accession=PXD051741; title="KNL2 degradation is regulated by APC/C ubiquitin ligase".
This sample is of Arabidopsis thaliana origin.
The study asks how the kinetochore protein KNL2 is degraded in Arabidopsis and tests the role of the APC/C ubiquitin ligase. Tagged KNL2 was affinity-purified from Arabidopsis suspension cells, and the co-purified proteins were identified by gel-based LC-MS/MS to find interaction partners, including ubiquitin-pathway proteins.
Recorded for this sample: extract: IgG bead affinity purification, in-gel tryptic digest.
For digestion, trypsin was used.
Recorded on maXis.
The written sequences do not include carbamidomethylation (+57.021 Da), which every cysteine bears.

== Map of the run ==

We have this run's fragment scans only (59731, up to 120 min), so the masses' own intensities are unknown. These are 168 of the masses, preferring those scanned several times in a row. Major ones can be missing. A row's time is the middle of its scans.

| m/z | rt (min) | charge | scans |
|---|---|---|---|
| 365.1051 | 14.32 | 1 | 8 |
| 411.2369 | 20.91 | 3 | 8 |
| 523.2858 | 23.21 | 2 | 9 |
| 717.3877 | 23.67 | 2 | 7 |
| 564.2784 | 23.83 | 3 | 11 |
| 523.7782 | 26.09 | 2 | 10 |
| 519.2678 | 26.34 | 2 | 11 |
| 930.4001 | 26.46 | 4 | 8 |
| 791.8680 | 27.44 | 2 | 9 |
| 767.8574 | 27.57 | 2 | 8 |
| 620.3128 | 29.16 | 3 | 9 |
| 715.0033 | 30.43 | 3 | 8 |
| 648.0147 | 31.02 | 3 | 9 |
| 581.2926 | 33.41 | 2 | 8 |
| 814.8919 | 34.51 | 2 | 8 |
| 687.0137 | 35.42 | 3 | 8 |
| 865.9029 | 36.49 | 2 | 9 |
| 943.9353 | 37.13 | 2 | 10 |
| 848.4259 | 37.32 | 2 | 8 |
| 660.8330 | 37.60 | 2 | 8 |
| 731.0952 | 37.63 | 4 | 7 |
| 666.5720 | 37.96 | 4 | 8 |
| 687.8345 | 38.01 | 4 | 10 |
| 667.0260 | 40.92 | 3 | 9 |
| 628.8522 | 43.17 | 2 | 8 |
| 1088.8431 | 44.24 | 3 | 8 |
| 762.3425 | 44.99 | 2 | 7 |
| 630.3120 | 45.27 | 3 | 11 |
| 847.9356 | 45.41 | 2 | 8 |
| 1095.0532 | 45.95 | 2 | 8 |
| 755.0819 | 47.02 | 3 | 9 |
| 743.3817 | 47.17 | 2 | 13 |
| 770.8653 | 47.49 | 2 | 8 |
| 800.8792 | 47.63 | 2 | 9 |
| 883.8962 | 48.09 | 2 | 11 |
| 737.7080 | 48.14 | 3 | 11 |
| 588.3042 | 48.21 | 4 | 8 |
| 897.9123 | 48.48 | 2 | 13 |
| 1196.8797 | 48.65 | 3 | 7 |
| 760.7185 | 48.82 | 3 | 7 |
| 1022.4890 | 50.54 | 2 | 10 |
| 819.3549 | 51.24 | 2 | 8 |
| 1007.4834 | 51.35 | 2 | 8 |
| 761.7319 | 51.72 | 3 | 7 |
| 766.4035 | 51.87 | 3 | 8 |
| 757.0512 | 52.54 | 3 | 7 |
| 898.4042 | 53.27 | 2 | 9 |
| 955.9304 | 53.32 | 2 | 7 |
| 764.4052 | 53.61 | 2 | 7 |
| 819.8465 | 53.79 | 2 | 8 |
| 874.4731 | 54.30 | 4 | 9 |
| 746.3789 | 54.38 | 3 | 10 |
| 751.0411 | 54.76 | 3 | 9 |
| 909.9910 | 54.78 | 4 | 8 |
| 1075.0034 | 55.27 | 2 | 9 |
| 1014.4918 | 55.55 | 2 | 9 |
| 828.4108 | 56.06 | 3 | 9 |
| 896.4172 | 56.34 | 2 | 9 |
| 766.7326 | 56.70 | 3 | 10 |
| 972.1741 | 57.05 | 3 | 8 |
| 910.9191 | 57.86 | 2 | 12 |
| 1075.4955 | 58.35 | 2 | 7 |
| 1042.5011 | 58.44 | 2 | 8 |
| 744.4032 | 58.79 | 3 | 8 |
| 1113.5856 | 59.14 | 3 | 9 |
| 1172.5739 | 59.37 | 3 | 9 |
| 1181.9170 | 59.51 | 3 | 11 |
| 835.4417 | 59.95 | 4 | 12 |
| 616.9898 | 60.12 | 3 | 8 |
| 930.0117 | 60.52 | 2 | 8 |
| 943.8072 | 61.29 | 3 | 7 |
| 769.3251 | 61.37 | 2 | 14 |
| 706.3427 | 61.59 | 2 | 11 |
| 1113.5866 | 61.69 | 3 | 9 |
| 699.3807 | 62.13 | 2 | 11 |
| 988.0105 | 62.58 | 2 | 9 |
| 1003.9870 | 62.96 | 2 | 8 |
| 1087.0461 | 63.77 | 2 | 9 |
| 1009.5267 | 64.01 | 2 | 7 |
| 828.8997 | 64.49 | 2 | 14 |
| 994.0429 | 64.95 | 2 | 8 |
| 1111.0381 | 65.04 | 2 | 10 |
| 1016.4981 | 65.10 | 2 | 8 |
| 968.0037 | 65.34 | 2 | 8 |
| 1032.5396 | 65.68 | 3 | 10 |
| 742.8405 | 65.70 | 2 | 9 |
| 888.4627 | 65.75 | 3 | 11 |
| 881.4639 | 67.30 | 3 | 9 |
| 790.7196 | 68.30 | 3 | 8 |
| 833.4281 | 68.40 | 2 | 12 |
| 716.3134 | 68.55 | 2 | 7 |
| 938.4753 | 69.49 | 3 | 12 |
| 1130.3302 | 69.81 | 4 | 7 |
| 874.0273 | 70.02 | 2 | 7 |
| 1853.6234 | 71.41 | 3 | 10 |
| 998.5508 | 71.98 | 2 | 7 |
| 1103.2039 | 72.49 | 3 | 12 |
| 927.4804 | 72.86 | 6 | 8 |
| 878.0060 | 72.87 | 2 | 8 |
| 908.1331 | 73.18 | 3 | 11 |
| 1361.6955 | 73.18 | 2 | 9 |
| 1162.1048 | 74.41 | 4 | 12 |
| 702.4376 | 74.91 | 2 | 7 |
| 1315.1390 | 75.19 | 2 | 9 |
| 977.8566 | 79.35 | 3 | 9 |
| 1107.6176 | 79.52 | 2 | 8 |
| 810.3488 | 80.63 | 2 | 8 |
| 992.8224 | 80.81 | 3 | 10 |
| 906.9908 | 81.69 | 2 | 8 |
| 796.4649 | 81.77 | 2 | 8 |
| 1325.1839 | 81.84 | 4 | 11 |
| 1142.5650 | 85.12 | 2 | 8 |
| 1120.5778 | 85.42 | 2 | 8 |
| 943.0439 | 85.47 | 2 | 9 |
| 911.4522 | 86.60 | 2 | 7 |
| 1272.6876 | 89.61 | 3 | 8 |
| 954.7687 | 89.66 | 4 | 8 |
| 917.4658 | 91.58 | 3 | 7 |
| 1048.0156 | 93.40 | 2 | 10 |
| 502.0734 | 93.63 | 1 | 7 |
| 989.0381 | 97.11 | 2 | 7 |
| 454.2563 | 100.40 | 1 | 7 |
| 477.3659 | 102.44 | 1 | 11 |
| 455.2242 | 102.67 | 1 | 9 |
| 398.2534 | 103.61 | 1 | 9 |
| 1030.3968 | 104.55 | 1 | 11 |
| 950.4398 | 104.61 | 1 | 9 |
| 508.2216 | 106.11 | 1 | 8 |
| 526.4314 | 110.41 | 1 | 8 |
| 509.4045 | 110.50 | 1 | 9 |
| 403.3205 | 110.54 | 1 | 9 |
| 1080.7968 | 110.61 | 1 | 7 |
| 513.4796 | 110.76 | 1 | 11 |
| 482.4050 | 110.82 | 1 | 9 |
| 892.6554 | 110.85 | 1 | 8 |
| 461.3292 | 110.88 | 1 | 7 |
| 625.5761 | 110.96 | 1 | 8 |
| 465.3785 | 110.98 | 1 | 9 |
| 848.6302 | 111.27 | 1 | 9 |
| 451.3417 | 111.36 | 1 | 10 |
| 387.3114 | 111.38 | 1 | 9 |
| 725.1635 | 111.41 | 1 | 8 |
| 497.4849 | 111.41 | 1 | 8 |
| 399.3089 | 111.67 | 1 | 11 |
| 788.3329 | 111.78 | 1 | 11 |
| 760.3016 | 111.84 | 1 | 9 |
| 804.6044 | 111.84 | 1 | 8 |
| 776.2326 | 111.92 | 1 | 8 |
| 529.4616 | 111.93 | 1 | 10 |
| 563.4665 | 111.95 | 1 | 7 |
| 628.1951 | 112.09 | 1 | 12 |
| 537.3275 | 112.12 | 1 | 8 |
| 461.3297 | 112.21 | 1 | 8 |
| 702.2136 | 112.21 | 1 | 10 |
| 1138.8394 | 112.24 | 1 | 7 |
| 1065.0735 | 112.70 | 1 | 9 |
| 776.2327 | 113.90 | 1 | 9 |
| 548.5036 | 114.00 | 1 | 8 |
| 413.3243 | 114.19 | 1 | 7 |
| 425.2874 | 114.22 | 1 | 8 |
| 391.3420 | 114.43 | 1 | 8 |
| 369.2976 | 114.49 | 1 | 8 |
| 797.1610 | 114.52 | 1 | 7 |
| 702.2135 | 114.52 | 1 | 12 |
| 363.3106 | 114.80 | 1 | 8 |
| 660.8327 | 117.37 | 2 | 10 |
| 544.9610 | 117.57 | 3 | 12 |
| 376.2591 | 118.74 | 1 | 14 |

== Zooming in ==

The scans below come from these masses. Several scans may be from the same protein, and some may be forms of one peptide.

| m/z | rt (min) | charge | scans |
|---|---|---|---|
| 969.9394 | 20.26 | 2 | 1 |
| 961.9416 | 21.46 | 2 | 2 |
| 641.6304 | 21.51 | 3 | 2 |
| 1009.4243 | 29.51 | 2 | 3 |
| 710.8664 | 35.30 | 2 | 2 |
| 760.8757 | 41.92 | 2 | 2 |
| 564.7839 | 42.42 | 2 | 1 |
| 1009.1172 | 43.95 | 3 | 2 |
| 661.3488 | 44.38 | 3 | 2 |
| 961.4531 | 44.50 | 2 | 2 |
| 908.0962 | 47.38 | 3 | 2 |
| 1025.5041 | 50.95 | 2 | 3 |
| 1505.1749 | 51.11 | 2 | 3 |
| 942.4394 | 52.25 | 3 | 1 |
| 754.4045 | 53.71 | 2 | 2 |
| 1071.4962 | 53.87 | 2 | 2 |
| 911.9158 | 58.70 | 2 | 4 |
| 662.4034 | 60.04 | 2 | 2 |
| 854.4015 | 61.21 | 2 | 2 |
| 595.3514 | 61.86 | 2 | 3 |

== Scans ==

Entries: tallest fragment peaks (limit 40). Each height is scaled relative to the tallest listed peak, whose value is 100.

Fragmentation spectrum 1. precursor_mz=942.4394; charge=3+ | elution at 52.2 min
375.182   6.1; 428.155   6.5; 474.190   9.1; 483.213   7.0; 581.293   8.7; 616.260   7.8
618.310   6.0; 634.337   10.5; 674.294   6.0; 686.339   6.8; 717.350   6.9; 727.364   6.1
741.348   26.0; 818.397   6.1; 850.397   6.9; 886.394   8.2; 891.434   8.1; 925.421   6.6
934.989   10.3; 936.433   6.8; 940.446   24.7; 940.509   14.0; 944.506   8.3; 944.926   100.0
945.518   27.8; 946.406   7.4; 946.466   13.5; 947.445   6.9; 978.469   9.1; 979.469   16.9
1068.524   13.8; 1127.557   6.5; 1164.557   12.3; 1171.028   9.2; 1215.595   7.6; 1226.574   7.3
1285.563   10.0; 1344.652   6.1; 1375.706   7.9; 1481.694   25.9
Interpreted peaks: 634.34 (y5), 891.43 (y7), 978.47 (y8), 1164.56 (y10), 474.19 (b4), 616.26 (b6), 936.43 (p-H2O 3+)
Top hit: DTQEAATTSGDSISSPISVSEQTFPNR (confidence 0.60); else other (confidence 0.40)

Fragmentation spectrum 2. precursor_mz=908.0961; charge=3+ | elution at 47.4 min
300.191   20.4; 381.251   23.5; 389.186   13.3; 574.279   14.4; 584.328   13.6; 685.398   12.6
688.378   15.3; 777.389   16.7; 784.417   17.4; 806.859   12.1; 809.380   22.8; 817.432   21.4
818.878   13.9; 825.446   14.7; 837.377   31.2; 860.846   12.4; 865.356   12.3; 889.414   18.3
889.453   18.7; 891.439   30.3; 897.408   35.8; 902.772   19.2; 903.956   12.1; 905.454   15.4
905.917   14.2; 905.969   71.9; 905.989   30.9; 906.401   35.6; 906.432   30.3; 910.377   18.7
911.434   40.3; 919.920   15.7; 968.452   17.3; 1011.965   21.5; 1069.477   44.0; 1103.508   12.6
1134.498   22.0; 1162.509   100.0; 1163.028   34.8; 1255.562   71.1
Interpreted peaks: 968.45 (y17 2+), 1011.97 (y18 2+), 1069.48 (y19 2+), 1162.51 (y21 2+), 1255.56 (y23 2+), 837.38 (y23 3+), 300.19 (b3), 381.25 (b4-H2O)
Top hit: LVSVGEDSVENSDAEMLKSDEELAR (confidence 0.90)

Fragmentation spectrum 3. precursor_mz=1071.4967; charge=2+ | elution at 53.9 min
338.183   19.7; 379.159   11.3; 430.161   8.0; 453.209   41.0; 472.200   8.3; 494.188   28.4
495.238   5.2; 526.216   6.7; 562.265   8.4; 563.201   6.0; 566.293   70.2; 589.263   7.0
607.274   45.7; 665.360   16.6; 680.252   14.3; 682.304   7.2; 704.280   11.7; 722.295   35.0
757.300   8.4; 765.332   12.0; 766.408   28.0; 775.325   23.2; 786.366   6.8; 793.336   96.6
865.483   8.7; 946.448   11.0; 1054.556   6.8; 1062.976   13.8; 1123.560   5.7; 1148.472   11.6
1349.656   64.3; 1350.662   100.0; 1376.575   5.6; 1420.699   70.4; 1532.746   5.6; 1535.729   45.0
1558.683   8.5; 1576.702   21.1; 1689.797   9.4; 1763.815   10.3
Interpreted peaks: 338.18 (y2), 453.21 (y3), 566.29 (y4), 665.36 (y5), 766.41 (y6), 865.48 (y7), 1123.56 (y9), 1349.66 (y11), 1420.70 (y12), 1535.73 (y13), 1763.82 (y15), 946.45 (y16 2+), 379.16 (b3), 494.19 (b4), 607.27 (b5), 722.30 (b6), 793.34 (b7), 1148.47 (b10), 1376.58 (b12), 1576.70 (b14), 1689.80 (b15), 589.26 (b5-H2O), 704.28 (b6-H2O), 775.33 (b7-H2O), 1558.68 (b14-H2O), 1062.98 (p-NH3 2+), 472.20 (int(QDLD)), 1350.66 (y11 isotope)
Top hit: SYQDLDAPEEEVTVIDYR (confidence 0.99)

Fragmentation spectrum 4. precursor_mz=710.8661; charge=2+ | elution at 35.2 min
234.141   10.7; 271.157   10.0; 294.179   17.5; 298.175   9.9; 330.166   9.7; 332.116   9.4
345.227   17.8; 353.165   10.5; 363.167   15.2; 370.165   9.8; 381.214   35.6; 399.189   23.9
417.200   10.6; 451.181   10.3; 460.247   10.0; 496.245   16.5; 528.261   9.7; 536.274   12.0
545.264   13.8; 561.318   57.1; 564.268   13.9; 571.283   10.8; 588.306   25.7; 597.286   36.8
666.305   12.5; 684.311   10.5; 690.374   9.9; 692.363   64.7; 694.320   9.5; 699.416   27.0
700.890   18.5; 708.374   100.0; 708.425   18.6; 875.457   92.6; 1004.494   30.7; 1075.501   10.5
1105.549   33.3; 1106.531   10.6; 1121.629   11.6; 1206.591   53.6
Interpreted peaks: 345.23 (y3), 460.25 (y4), 588.31 (y5), 875.46 (y8), 1004.49 (y9), 1105.55 (y10), 1206.59 (y11), 571.28 (y5-NH3), 298.18 (b3-H2O), 528.26 (b5-H2O), 417.20 (int(ESSL))
Top hit: TLTTESSLQDGLR (confidence 0.99)

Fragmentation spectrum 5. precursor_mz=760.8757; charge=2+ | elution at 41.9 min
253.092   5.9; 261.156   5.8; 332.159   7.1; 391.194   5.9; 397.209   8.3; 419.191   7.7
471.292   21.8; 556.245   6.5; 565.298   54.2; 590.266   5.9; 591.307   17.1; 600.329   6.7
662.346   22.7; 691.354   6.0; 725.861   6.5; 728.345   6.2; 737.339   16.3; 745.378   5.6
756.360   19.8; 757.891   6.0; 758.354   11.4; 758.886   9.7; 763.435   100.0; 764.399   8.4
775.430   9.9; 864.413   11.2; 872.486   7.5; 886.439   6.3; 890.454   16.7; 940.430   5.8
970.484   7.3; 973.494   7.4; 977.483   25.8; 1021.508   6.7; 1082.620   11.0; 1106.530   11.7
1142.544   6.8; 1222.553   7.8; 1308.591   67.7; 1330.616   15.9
Interpreted peaks: 391.19 (y3), 591.31 (y5), 662.35 (y6), 775.43 (y7), 890.45 (y8), 977.48 (y9), 1106.53 (y10), 1308.59 (y12), 397.21 (b4-H2O)
Top hit: LVSDESDLASLSER (confidence 0.99)

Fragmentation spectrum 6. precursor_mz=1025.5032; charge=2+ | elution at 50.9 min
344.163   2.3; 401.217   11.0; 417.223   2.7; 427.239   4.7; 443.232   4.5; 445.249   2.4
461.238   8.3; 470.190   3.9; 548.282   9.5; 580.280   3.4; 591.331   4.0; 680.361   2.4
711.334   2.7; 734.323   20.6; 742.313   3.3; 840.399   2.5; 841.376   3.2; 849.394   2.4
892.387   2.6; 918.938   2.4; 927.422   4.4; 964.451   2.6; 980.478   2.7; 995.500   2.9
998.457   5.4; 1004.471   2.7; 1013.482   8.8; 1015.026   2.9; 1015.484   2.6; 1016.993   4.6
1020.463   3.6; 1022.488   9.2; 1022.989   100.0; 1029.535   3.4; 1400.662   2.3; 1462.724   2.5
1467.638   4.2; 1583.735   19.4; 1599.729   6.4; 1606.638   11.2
Interpreted peaks: 417.22 (y4), 580.28 (y5), 980.48 (y9), 1462.72 (y14), 742.31 (b8-NH3), 1016.99 (p-NH3 2+)
Top hit: TIGQGMGNPLTSELAYGANR (confidence 0.60); else other (confidence 0.40)

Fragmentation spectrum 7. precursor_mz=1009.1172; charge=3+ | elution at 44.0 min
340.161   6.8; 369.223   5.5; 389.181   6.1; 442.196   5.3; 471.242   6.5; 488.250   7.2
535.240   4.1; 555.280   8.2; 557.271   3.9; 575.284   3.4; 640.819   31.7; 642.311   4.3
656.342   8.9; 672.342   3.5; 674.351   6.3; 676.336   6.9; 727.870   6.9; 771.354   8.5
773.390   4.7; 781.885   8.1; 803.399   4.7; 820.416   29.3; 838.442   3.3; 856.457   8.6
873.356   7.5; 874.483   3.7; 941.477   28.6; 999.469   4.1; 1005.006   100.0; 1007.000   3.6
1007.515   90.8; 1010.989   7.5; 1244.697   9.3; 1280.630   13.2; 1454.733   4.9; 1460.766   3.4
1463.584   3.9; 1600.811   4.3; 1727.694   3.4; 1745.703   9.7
Interpreted peaks: 672.34 (y6), 773.39 (y7), 941.48 (y9), 471.24 (y9 2+), 1280.63 (y13), 640.82 (y13 2+), 676.34 (y14 2+), 781.89 (y16 2+), 535.24 (b4), 1463.58 (b11), 1745.70 (b14), 1727.69 (b14-H2O), 340.16 (int(NAPG))
Top hit: EELYFQNYM[Oxidation]NDPNAPGGQPATQQSGPR (confidence 0.90)

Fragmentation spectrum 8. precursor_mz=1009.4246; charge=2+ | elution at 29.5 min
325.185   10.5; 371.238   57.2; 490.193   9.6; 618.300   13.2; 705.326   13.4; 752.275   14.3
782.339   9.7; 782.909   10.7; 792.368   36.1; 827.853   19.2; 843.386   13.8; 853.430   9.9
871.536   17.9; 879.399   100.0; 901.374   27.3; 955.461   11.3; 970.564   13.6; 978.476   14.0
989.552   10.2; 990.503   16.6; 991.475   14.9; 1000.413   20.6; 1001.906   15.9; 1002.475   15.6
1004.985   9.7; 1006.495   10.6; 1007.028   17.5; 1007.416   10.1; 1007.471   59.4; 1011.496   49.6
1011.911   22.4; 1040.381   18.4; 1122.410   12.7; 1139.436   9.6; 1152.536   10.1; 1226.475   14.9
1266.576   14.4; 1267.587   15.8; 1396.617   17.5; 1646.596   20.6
Interpreted peaks: 371.24 (y3), 618.30 (y5), 705.33 (y6), 792.37 (y7), 879.40 (y8), 978.48 (y9), 1152.54 (y11), 1266.58 (y12), 827.85 (y16 2+), 901.37 (y17 2+), 752.28 (b7), 1040.38 (b10), 1139.44 (b11), 1226.48 (b12), 490.19 (b5-H2O), 1122.41 (b11-NH3), 1000.41 (p-H2O 2+), 1267.59 (y12 isotope)
Top hit: SEFGSDENSSVSSSSCPVR (confidence 0.99)

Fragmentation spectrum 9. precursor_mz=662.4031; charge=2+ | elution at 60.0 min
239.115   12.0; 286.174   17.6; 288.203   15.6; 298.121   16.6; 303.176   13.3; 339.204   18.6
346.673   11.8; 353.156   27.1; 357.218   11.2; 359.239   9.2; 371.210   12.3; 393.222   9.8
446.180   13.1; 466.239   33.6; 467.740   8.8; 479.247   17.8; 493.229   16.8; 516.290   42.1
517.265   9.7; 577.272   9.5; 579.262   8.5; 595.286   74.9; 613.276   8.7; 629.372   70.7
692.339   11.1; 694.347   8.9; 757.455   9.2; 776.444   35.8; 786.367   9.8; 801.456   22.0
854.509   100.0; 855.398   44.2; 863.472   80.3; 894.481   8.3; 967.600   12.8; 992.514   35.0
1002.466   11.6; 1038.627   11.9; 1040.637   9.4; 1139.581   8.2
Interpreted peaks: 288.20 (y2), 359.24 (y3), 757.46 (y7), 854.51 (y8), 967.60 (y9), 1038.63 (y10), 286.17 (b3), 357.22 (b4), 339.20 (b4-H2O)
Top hit: TAIALPVALDALR (confidence 0.99)

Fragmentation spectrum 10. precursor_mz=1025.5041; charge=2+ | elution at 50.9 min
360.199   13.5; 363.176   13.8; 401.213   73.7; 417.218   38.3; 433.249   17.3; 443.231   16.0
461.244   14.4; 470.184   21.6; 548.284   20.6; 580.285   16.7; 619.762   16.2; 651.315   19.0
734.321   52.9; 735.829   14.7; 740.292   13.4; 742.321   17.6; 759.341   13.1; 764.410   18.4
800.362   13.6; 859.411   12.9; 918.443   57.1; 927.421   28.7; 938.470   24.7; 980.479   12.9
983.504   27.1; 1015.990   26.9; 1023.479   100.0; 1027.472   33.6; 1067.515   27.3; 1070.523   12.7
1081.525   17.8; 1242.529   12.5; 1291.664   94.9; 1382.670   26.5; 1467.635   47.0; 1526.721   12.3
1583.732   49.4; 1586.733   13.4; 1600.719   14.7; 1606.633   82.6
Interpreted peaks: 360.20 (y3), 417.22 (y4), 580.29 (y5), 651.32 (y6), 764.41 (y7), 980.48 (y9), 1081.53 (y10), 1291.66 (y12), 918.44 (y18 2+), 759.34 (b8), 1070.52 (b11), 742.32 (b8-NH3), 1382.67 (b14-NH3)
Top hit: TIGQGMGNPLTSELAYGANR (confidence 0.90)

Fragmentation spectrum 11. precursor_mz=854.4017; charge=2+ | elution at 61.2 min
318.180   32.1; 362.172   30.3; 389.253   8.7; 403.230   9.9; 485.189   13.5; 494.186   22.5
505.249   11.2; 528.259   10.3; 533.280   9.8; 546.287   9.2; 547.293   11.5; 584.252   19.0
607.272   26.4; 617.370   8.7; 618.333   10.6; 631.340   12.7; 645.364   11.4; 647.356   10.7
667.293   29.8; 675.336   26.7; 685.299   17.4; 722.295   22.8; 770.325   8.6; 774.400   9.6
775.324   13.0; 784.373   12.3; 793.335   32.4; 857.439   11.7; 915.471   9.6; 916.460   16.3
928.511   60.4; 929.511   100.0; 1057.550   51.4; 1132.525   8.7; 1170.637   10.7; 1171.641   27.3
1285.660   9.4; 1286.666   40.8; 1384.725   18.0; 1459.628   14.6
Against scan 3, this peptide measures about 434.19 Da lighter. Shared peaks include scan 3's b4, b5, b6 and b7. Moved by the same mass: that scan's y11 to 915.47 (y8 here).
Interpreted peaks: 915.47 (y8), 494.19 (b4), 607.27 (b5), 722.30 (b6), 793.34 (b7), 775.32 (b7-H2O), 1459.63 (b13-H2O)
Top hit: SYQDLDAPEEEVTVI (confidence 0.90)

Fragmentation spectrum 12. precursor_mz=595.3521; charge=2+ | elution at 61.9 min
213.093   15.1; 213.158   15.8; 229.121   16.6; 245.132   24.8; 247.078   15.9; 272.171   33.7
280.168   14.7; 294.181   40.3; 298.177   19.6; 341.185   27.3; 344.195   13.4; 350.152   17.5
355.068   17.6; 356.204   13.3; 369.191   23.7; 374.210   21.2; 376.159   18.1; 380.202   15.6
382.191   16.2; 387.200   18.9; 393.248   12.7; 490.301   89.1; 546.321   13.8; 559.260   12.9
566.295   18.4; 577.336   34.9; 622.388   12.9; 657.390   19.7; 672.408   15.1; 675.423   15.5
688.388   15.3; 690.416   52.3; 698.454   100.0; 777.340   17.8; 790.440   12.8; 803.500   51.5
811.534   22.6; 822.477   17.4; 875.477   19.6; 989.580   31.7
Interpreted peaks: 294.18 (y2), 393.25 (y3), 490.30 (y4), 577.34 (y5), 690.42 (y6), 803.50 (y7), 989.58 (y8), 387.20 (b3), 280.17 (y5-H2O 2+), 672.41 (y6-H2O), 369.19 (b3-H2O), 298.18 (int(LSP)), 344.20 (int(PVF))
Top hit: ISWILSPVFK (confidence 0.99)

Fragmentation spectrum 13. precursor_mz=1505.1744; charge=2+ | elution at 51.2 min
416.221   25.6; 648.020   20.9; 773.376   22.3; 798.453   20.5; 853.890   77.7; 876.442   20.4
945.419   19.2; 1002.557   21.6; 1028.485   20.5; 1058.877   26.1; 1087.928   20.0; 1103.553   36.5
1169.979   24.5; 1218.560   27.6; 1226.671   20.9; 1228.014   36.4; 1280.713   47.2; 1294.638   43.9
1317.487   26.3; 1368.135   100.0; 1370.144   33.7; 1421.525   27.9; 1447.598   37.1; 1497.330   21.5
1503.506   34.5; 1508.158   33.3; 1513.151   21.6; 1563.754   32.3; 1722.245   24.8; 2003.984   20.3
Interpreted peaks: 416.22 (y4), 773.38 (y7), 1447.60 (b11)
Top hit: EELYFQNYMNDPNAPGGQPATQQSGPR (confidence 0.60); else other (confidence 0.40)

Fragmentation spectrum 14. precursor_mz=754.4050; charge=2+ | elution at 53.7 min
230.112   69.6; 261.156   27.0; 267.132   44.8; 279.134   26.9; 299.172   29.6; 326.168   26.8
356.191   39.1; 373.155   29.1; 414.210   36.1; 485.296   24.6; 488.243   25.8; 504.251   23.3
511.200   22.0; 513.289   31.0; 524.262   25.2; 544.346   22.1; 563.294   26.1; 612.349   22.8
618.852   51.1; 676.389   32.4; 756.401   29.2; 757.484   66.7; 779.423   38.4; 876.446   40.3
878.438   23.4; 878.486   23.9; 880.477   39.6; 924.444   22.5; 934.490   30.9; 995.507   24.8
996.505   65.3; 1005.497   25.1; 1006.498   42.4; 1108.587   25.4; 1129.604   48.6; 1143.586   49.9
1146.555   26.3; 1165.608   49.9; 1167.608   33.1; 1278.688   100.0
Interpreted peaks: 779.42 (y6), 880.48 (y7), 995.51 (y8), 1108.59 (y9), 1165.61 (y10), 1278.69 (y11), 230.11 (b2), 326.17 (b3-NH3), 299.17 (int(QLG))
Top hit: TQLGIDTYDLLQK (confidence 0.99)

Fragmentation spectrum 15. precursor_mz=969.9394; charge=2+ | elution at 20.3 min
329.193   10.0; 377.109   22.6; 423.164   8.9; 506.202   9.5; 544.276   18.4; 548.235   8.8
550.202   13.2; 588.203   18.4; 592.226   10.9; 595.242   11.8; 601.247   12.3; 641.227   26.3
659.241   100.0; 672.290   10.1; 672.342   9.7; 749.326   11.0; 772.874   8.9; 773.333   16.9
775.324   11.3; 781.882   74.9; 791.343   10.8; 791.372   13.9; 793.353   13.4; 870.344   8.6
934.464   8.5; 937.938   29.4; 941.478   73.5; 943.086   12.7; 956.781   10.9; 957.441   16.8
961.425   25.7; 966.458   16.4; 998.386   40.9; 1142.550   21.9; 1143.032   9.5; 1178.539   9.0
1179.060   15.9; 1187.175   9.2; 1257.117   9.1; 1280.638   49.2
Against scan 7, this peptide measures about 1086.47 Da lighter. Recurring here: that scan's y6, y9, y13 and y16 2+. Moved by the same mass: that scan's b11 to 377.11 (b3 here), b14 to 659.24 (b6 here).
Interpreted peaks: 329.19 (y3), 544.28 (y5), 672.34 (y6), 941.48 (y9), 1280.64 (y13), 781.88 (y16 2+), 377.11 (b3), 588.20 (b5), 659.24 (b6), 870.34 (b9), 998.39 (b10), 772.87 (y16-H2O 2+), 595.24 (b6-CH4SO), 641.23 (b6-H2O), 937.94 (p-CH4SO 2+), 961.43 (p-NH3 2+)
Top hit: M[Oxidation]NDPNAPGGQPATQQSGPR (confidence 0.90)

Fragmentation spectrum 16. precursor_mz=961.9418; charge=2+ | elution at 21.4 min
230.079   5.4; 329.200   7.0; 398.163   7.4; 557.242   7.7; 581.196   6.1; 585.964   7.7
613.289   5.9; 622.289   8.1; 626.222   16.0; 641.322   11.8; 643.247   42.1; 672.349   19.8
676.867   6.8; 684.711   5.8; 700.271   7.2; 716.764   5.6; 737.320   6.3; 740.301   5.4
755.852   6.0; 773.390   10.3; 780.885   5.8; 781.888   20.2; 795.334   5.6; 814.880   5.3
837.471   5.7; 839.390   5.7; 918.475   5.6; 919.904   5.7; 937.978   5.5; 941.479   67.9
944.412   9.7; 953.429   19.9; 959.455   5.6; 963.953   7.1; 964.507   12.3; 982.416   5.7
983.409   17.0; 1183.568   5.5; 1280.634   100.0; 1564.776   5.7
Compared with scan 15, this peptide measures about 16.00 Da lighter. Recurring here: that scan's y3, y6, y9, y13 and y16 2+. Moved by the same mass: that scan's b6 to 643.25.
Interpreted peaks: 329.20 (y3), 672.35 (y6), 773.39 (y7), 941.48 (y9), 1183.57 (y12), 1280.63 (y13), 781.89 (y16 2+), 839.39 (y17 2+), 643.25 (b6), 740.30 (b7), 982.42 (b10), 626.22 (b6-NH3), 953.43 (p-NH3 2+), 230.08 (int(ND))
Top hit: MNDPNAPGGQPATQQSGPR (confidence 0.90)

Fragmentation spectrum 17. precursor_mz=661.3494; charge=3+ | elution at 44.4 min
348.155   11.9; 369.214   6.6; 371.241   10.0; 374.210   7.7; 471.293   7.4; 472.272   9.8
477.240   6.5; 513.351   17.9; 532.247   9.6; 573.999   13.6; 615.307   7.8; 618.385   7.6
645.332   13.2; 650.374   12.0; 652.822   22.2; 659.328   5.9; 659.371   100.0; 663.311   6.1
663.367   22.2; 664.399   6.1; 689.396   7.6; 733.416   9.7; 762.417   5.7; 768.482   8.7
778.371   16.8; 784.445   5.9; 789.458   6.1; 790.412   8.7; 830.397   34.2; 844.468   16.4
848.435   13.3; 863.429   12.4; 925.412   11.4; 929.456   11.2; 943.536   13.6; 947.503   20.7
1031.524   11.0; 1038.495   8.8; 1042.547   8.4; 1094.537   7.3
Interpreted peaks: 371.24 (y3), 615.31 (y5), 778.37 (y6), 925.41 (y7), 1038.50 (y8), 844.47 (b7), 943.54 (b8), 472.27 (b8 2+)
Top hit: IRPYVSQVLM[Oxidation]YEDPVR as its M+1 isotope (confidence 0.85); else other (confidence 0.15)

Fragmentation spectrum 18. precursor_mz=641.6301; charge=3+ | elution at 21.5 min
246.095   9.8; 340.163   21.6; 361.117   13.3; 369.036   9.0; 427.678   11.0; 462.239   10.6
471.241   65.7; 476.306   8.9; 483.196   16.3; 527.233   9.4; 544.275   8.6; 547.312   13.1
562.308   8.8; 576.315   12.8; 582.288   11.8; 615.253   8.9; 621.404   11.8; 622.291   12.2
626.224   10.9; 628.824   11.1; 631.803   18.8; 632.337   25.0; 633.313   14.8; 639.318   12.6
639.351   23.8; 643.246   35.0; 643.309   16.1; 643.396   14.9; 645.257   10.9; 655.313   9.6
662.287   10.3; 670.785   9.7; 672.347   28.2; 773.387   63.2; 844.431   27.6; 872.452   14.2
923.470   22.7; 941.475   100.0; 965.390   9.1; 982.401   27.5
The same neutral mass as scan 16, at another charge and at about the same time. Shared peaks include that scan's b6, b10, y6, y7 and y9.
Interpreted peaks: 544.28 (y5), 672.35 (y6), 773.39 (y7), 844.43 (y8), 941.48 (y9), 471.24 (y9 2+), 246.10 (b2), 361.12 (b3), 643.25 (b6), 982.40 (b10), 655.31 (y6-NH3), 923.47 (y9-H2O), 462.24 (y9-H2O 2+), 626.22 (b6-NH3), 965.39 (b10-NH3), 615.25 (a6), 340.16 (int(NAPG))
Top hit: MNDPNAPGGQPATQQSGPR (confidence 0.90)

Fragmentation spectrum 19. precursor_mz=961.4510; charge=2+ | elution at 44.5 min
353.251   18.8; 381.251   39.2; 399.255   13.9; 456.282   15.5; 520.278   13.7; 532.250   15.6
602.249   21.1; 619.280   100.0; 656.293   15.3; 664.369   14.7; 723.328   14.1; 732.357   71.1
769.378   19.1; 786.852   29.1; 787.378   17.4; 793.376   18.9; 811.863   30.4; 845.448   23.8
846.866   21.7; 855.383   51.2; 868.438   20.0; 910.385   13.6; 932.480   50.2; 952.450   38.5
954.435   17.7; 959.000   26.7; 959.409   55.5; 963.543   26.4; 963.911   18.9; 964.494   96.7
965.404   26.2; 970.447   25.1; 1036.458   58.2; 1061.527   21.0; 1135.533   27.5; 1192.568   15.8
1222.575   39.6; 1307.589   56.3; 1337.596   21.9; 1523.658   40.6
Interpreted peaks: 520.28 (y4), 793.38 (y7), 1036.46 (y9), 1135.53 (y10), 1222.58 (y11), 1337.60 (y12), 1523.66 (y14), 811.86 (y15 2+), 855.38 (y16 2+), 399.26 (b4), 456.28 (b5), 787.38 (b8), 846.87 (y16-NH3 2+), 381.25 (b4-H2O), 769.38 (b8-H2O), 868.44 (b9-H2O), 952.45 (p-H2O 2+)
Top hit: LVSVGEDSVENSDAEMLK (confidence 0.90)
Likely co-fragmented peptide: VAM[Oxidation]THPM[Oxidation]AVTNCNIDMESLISDQNR, charge 3, m/z 960.43; its peaks: 532.25 (y4), 619.28 (y5), 845.45 (y7), 932.48 (y8), 970.45 (b9), 1061.53 (y9), 1192.57 (y10), 1307.59 (y11)

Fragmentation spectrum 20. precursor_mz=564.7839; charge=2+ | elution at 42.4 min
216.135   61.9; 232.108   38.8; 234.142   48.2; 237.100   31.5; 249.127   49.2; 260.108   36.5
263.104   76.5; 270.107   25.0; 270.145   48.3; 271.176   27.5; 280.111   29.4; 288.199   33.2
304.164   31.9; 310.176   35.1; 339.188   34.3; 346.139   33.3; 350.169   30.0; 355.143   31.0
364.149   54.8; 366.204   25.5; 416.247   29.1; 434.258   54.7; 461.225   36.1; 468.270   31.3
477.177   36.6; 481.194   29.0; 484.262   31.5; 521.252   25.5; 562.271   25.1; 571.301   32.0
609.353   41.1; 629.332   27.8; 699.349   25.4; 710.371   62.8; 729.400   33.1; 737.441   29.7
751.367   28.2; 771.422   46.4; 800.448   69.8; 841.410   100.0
Interpreted peaks: 234.14 (y2), 434.26 (y4), 710.37 (y6), 841.41 (y7), 216.14 (y2-H2O), 416.25 (y4-H2O), 270.15 (b3-H2O), 346.14 (int(FES-H2O)), 364.15 (int(FES))
Top hit: SSLMFESLSK (confidence 0.85); else other (confidence 0.15)

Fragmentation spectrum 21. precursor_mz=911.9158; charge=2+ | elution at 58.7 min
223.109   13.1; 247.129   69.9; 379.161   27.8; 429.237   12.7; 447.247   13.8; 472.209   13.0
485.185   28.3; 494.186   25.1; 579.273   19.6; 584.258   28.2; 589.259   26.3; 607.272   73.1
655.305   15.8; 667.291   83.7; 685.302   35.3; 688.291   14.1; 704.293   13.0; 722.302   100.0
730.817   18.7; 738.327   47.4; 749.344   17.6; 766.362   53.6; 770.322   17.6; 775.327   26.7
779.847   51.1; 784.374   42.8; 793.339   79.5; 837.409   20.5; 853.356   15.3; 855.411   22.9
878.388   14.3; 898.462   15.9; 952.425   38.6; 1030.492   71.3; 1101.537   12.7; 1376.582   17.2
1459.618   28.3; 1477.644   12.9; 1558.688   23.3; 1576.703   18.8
Relative to scan 11, the neutral mass is about 115.03 Da heavier. The peaks in common include scan 11's b4, b5, b6 and b7. Moved by the same mass: that scan's y8 to 1030.49 (y9 here).
Interpreted peaks: 247.13 (y2), 447.25 (y4), 1030.49 (y9), 1101.54 (y10), 379.16 (b3), 494.19 (b4), 607.27 (b5), 722.30 (b6), 793.34 (b7), 1376.58 (b12), 1477.64 (b13), 1576.70 (b14), 429.24 (y4-H2O), 589.26 (b5-H2O), 704.29 (b6-H2O), 775.33 (b7-H2O), 1459.62 (b13-H2O), 1558.69 (b14-H2O), 223.11 (a2), 584.26 (int(PEEEV)), 685.30 (int(PEEEVT))
Top hit: SYQDLDAPEEEVTVID (confidence 0.99)

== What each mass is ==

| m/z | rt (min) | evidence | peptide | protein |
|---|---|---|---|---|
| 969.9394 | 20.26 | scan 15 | M[Oxidation]NDPNAPGGQPATQQSGPR | SE |
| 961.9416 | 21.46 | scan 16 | MNDPNAPGGQPATQQSGPR | SE |
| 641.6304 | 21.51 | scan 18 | MNDPNAPGGQPATQQSGPR | SE |
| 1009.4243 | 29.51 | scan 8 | SEFGSDENSSVSSSSCPVR | PNG1 |
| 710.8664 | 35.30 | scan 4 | TLTTESSLQDGLR | PNG1 |
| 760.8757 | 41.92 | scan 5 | LVSDESDLASLSER | PNG1 |
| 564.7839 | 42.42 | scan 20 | SSLMFESLSK | a variant or close relative of PNG1 |
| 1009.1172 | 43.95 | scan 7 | EELYFQNYM[Oxidation]NDPNAPGGQPATQQSGPR | SE |
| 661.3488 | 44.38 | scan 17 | IRPYVSQVLM[Oxidation]YEDPVR as its M+1 isotope | PNG1 |
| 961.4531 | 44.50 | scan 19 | LVSVGEDSVENSDAEMLK | PNG1 |
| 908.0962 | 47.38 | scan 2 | LVSVGEDSVENSDAEMLKSDEELAR | PNG1 |
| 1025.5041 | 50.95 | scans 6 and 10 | TIGQGMGNPLTSELAYGANR | PNG1 |
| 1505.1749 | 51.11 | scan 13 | EELYFQNYMNDPNAPGGQPATQQSGPR (uncertain) | SE, if the peptide is right |
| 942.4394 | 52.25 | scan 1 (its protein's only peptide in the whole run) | DTQEAATTSGDSISSPISVSEQTFPNR (uncertain) | CAMTA6, if the peptide is right (rests on one peptide) |
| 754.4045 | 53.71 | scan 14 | TQLGIDTYDLLQK | FZL |
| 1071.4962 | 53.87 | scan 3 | SYQDLDAPEEEVTVIDYR | SE |
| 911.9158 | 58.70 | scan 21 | SYQDLDAPEEEVTVID | SE |
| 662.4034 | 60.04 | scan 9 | TAIALPVALDALR | PNG1 |
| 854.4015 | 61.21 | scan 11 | SYQDLDAPEEEVTVI | SE |
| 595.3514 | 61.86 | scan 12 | ISWILSPVFK | PLDDELTA |

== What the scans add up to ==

- Scans 2, 4, 5, 8, 9, 10, 17, 19 and 20: 9 peptides of Peptide-N(4)-(N-acetyl-beta-glucosaminyl)asparagine amidase (PNG1, Q9FGY9) or of its close relatives. Scan 6 may belong here too.
- Scans 3, 7, 11, 15, 16, 18 and 21: 5 peptides of Serrate RNA effector molecule (SE, Q9ZVD0). These scans cover residues 536-562 and 701-718 of its 720 residues. Scan 13 may belong here too.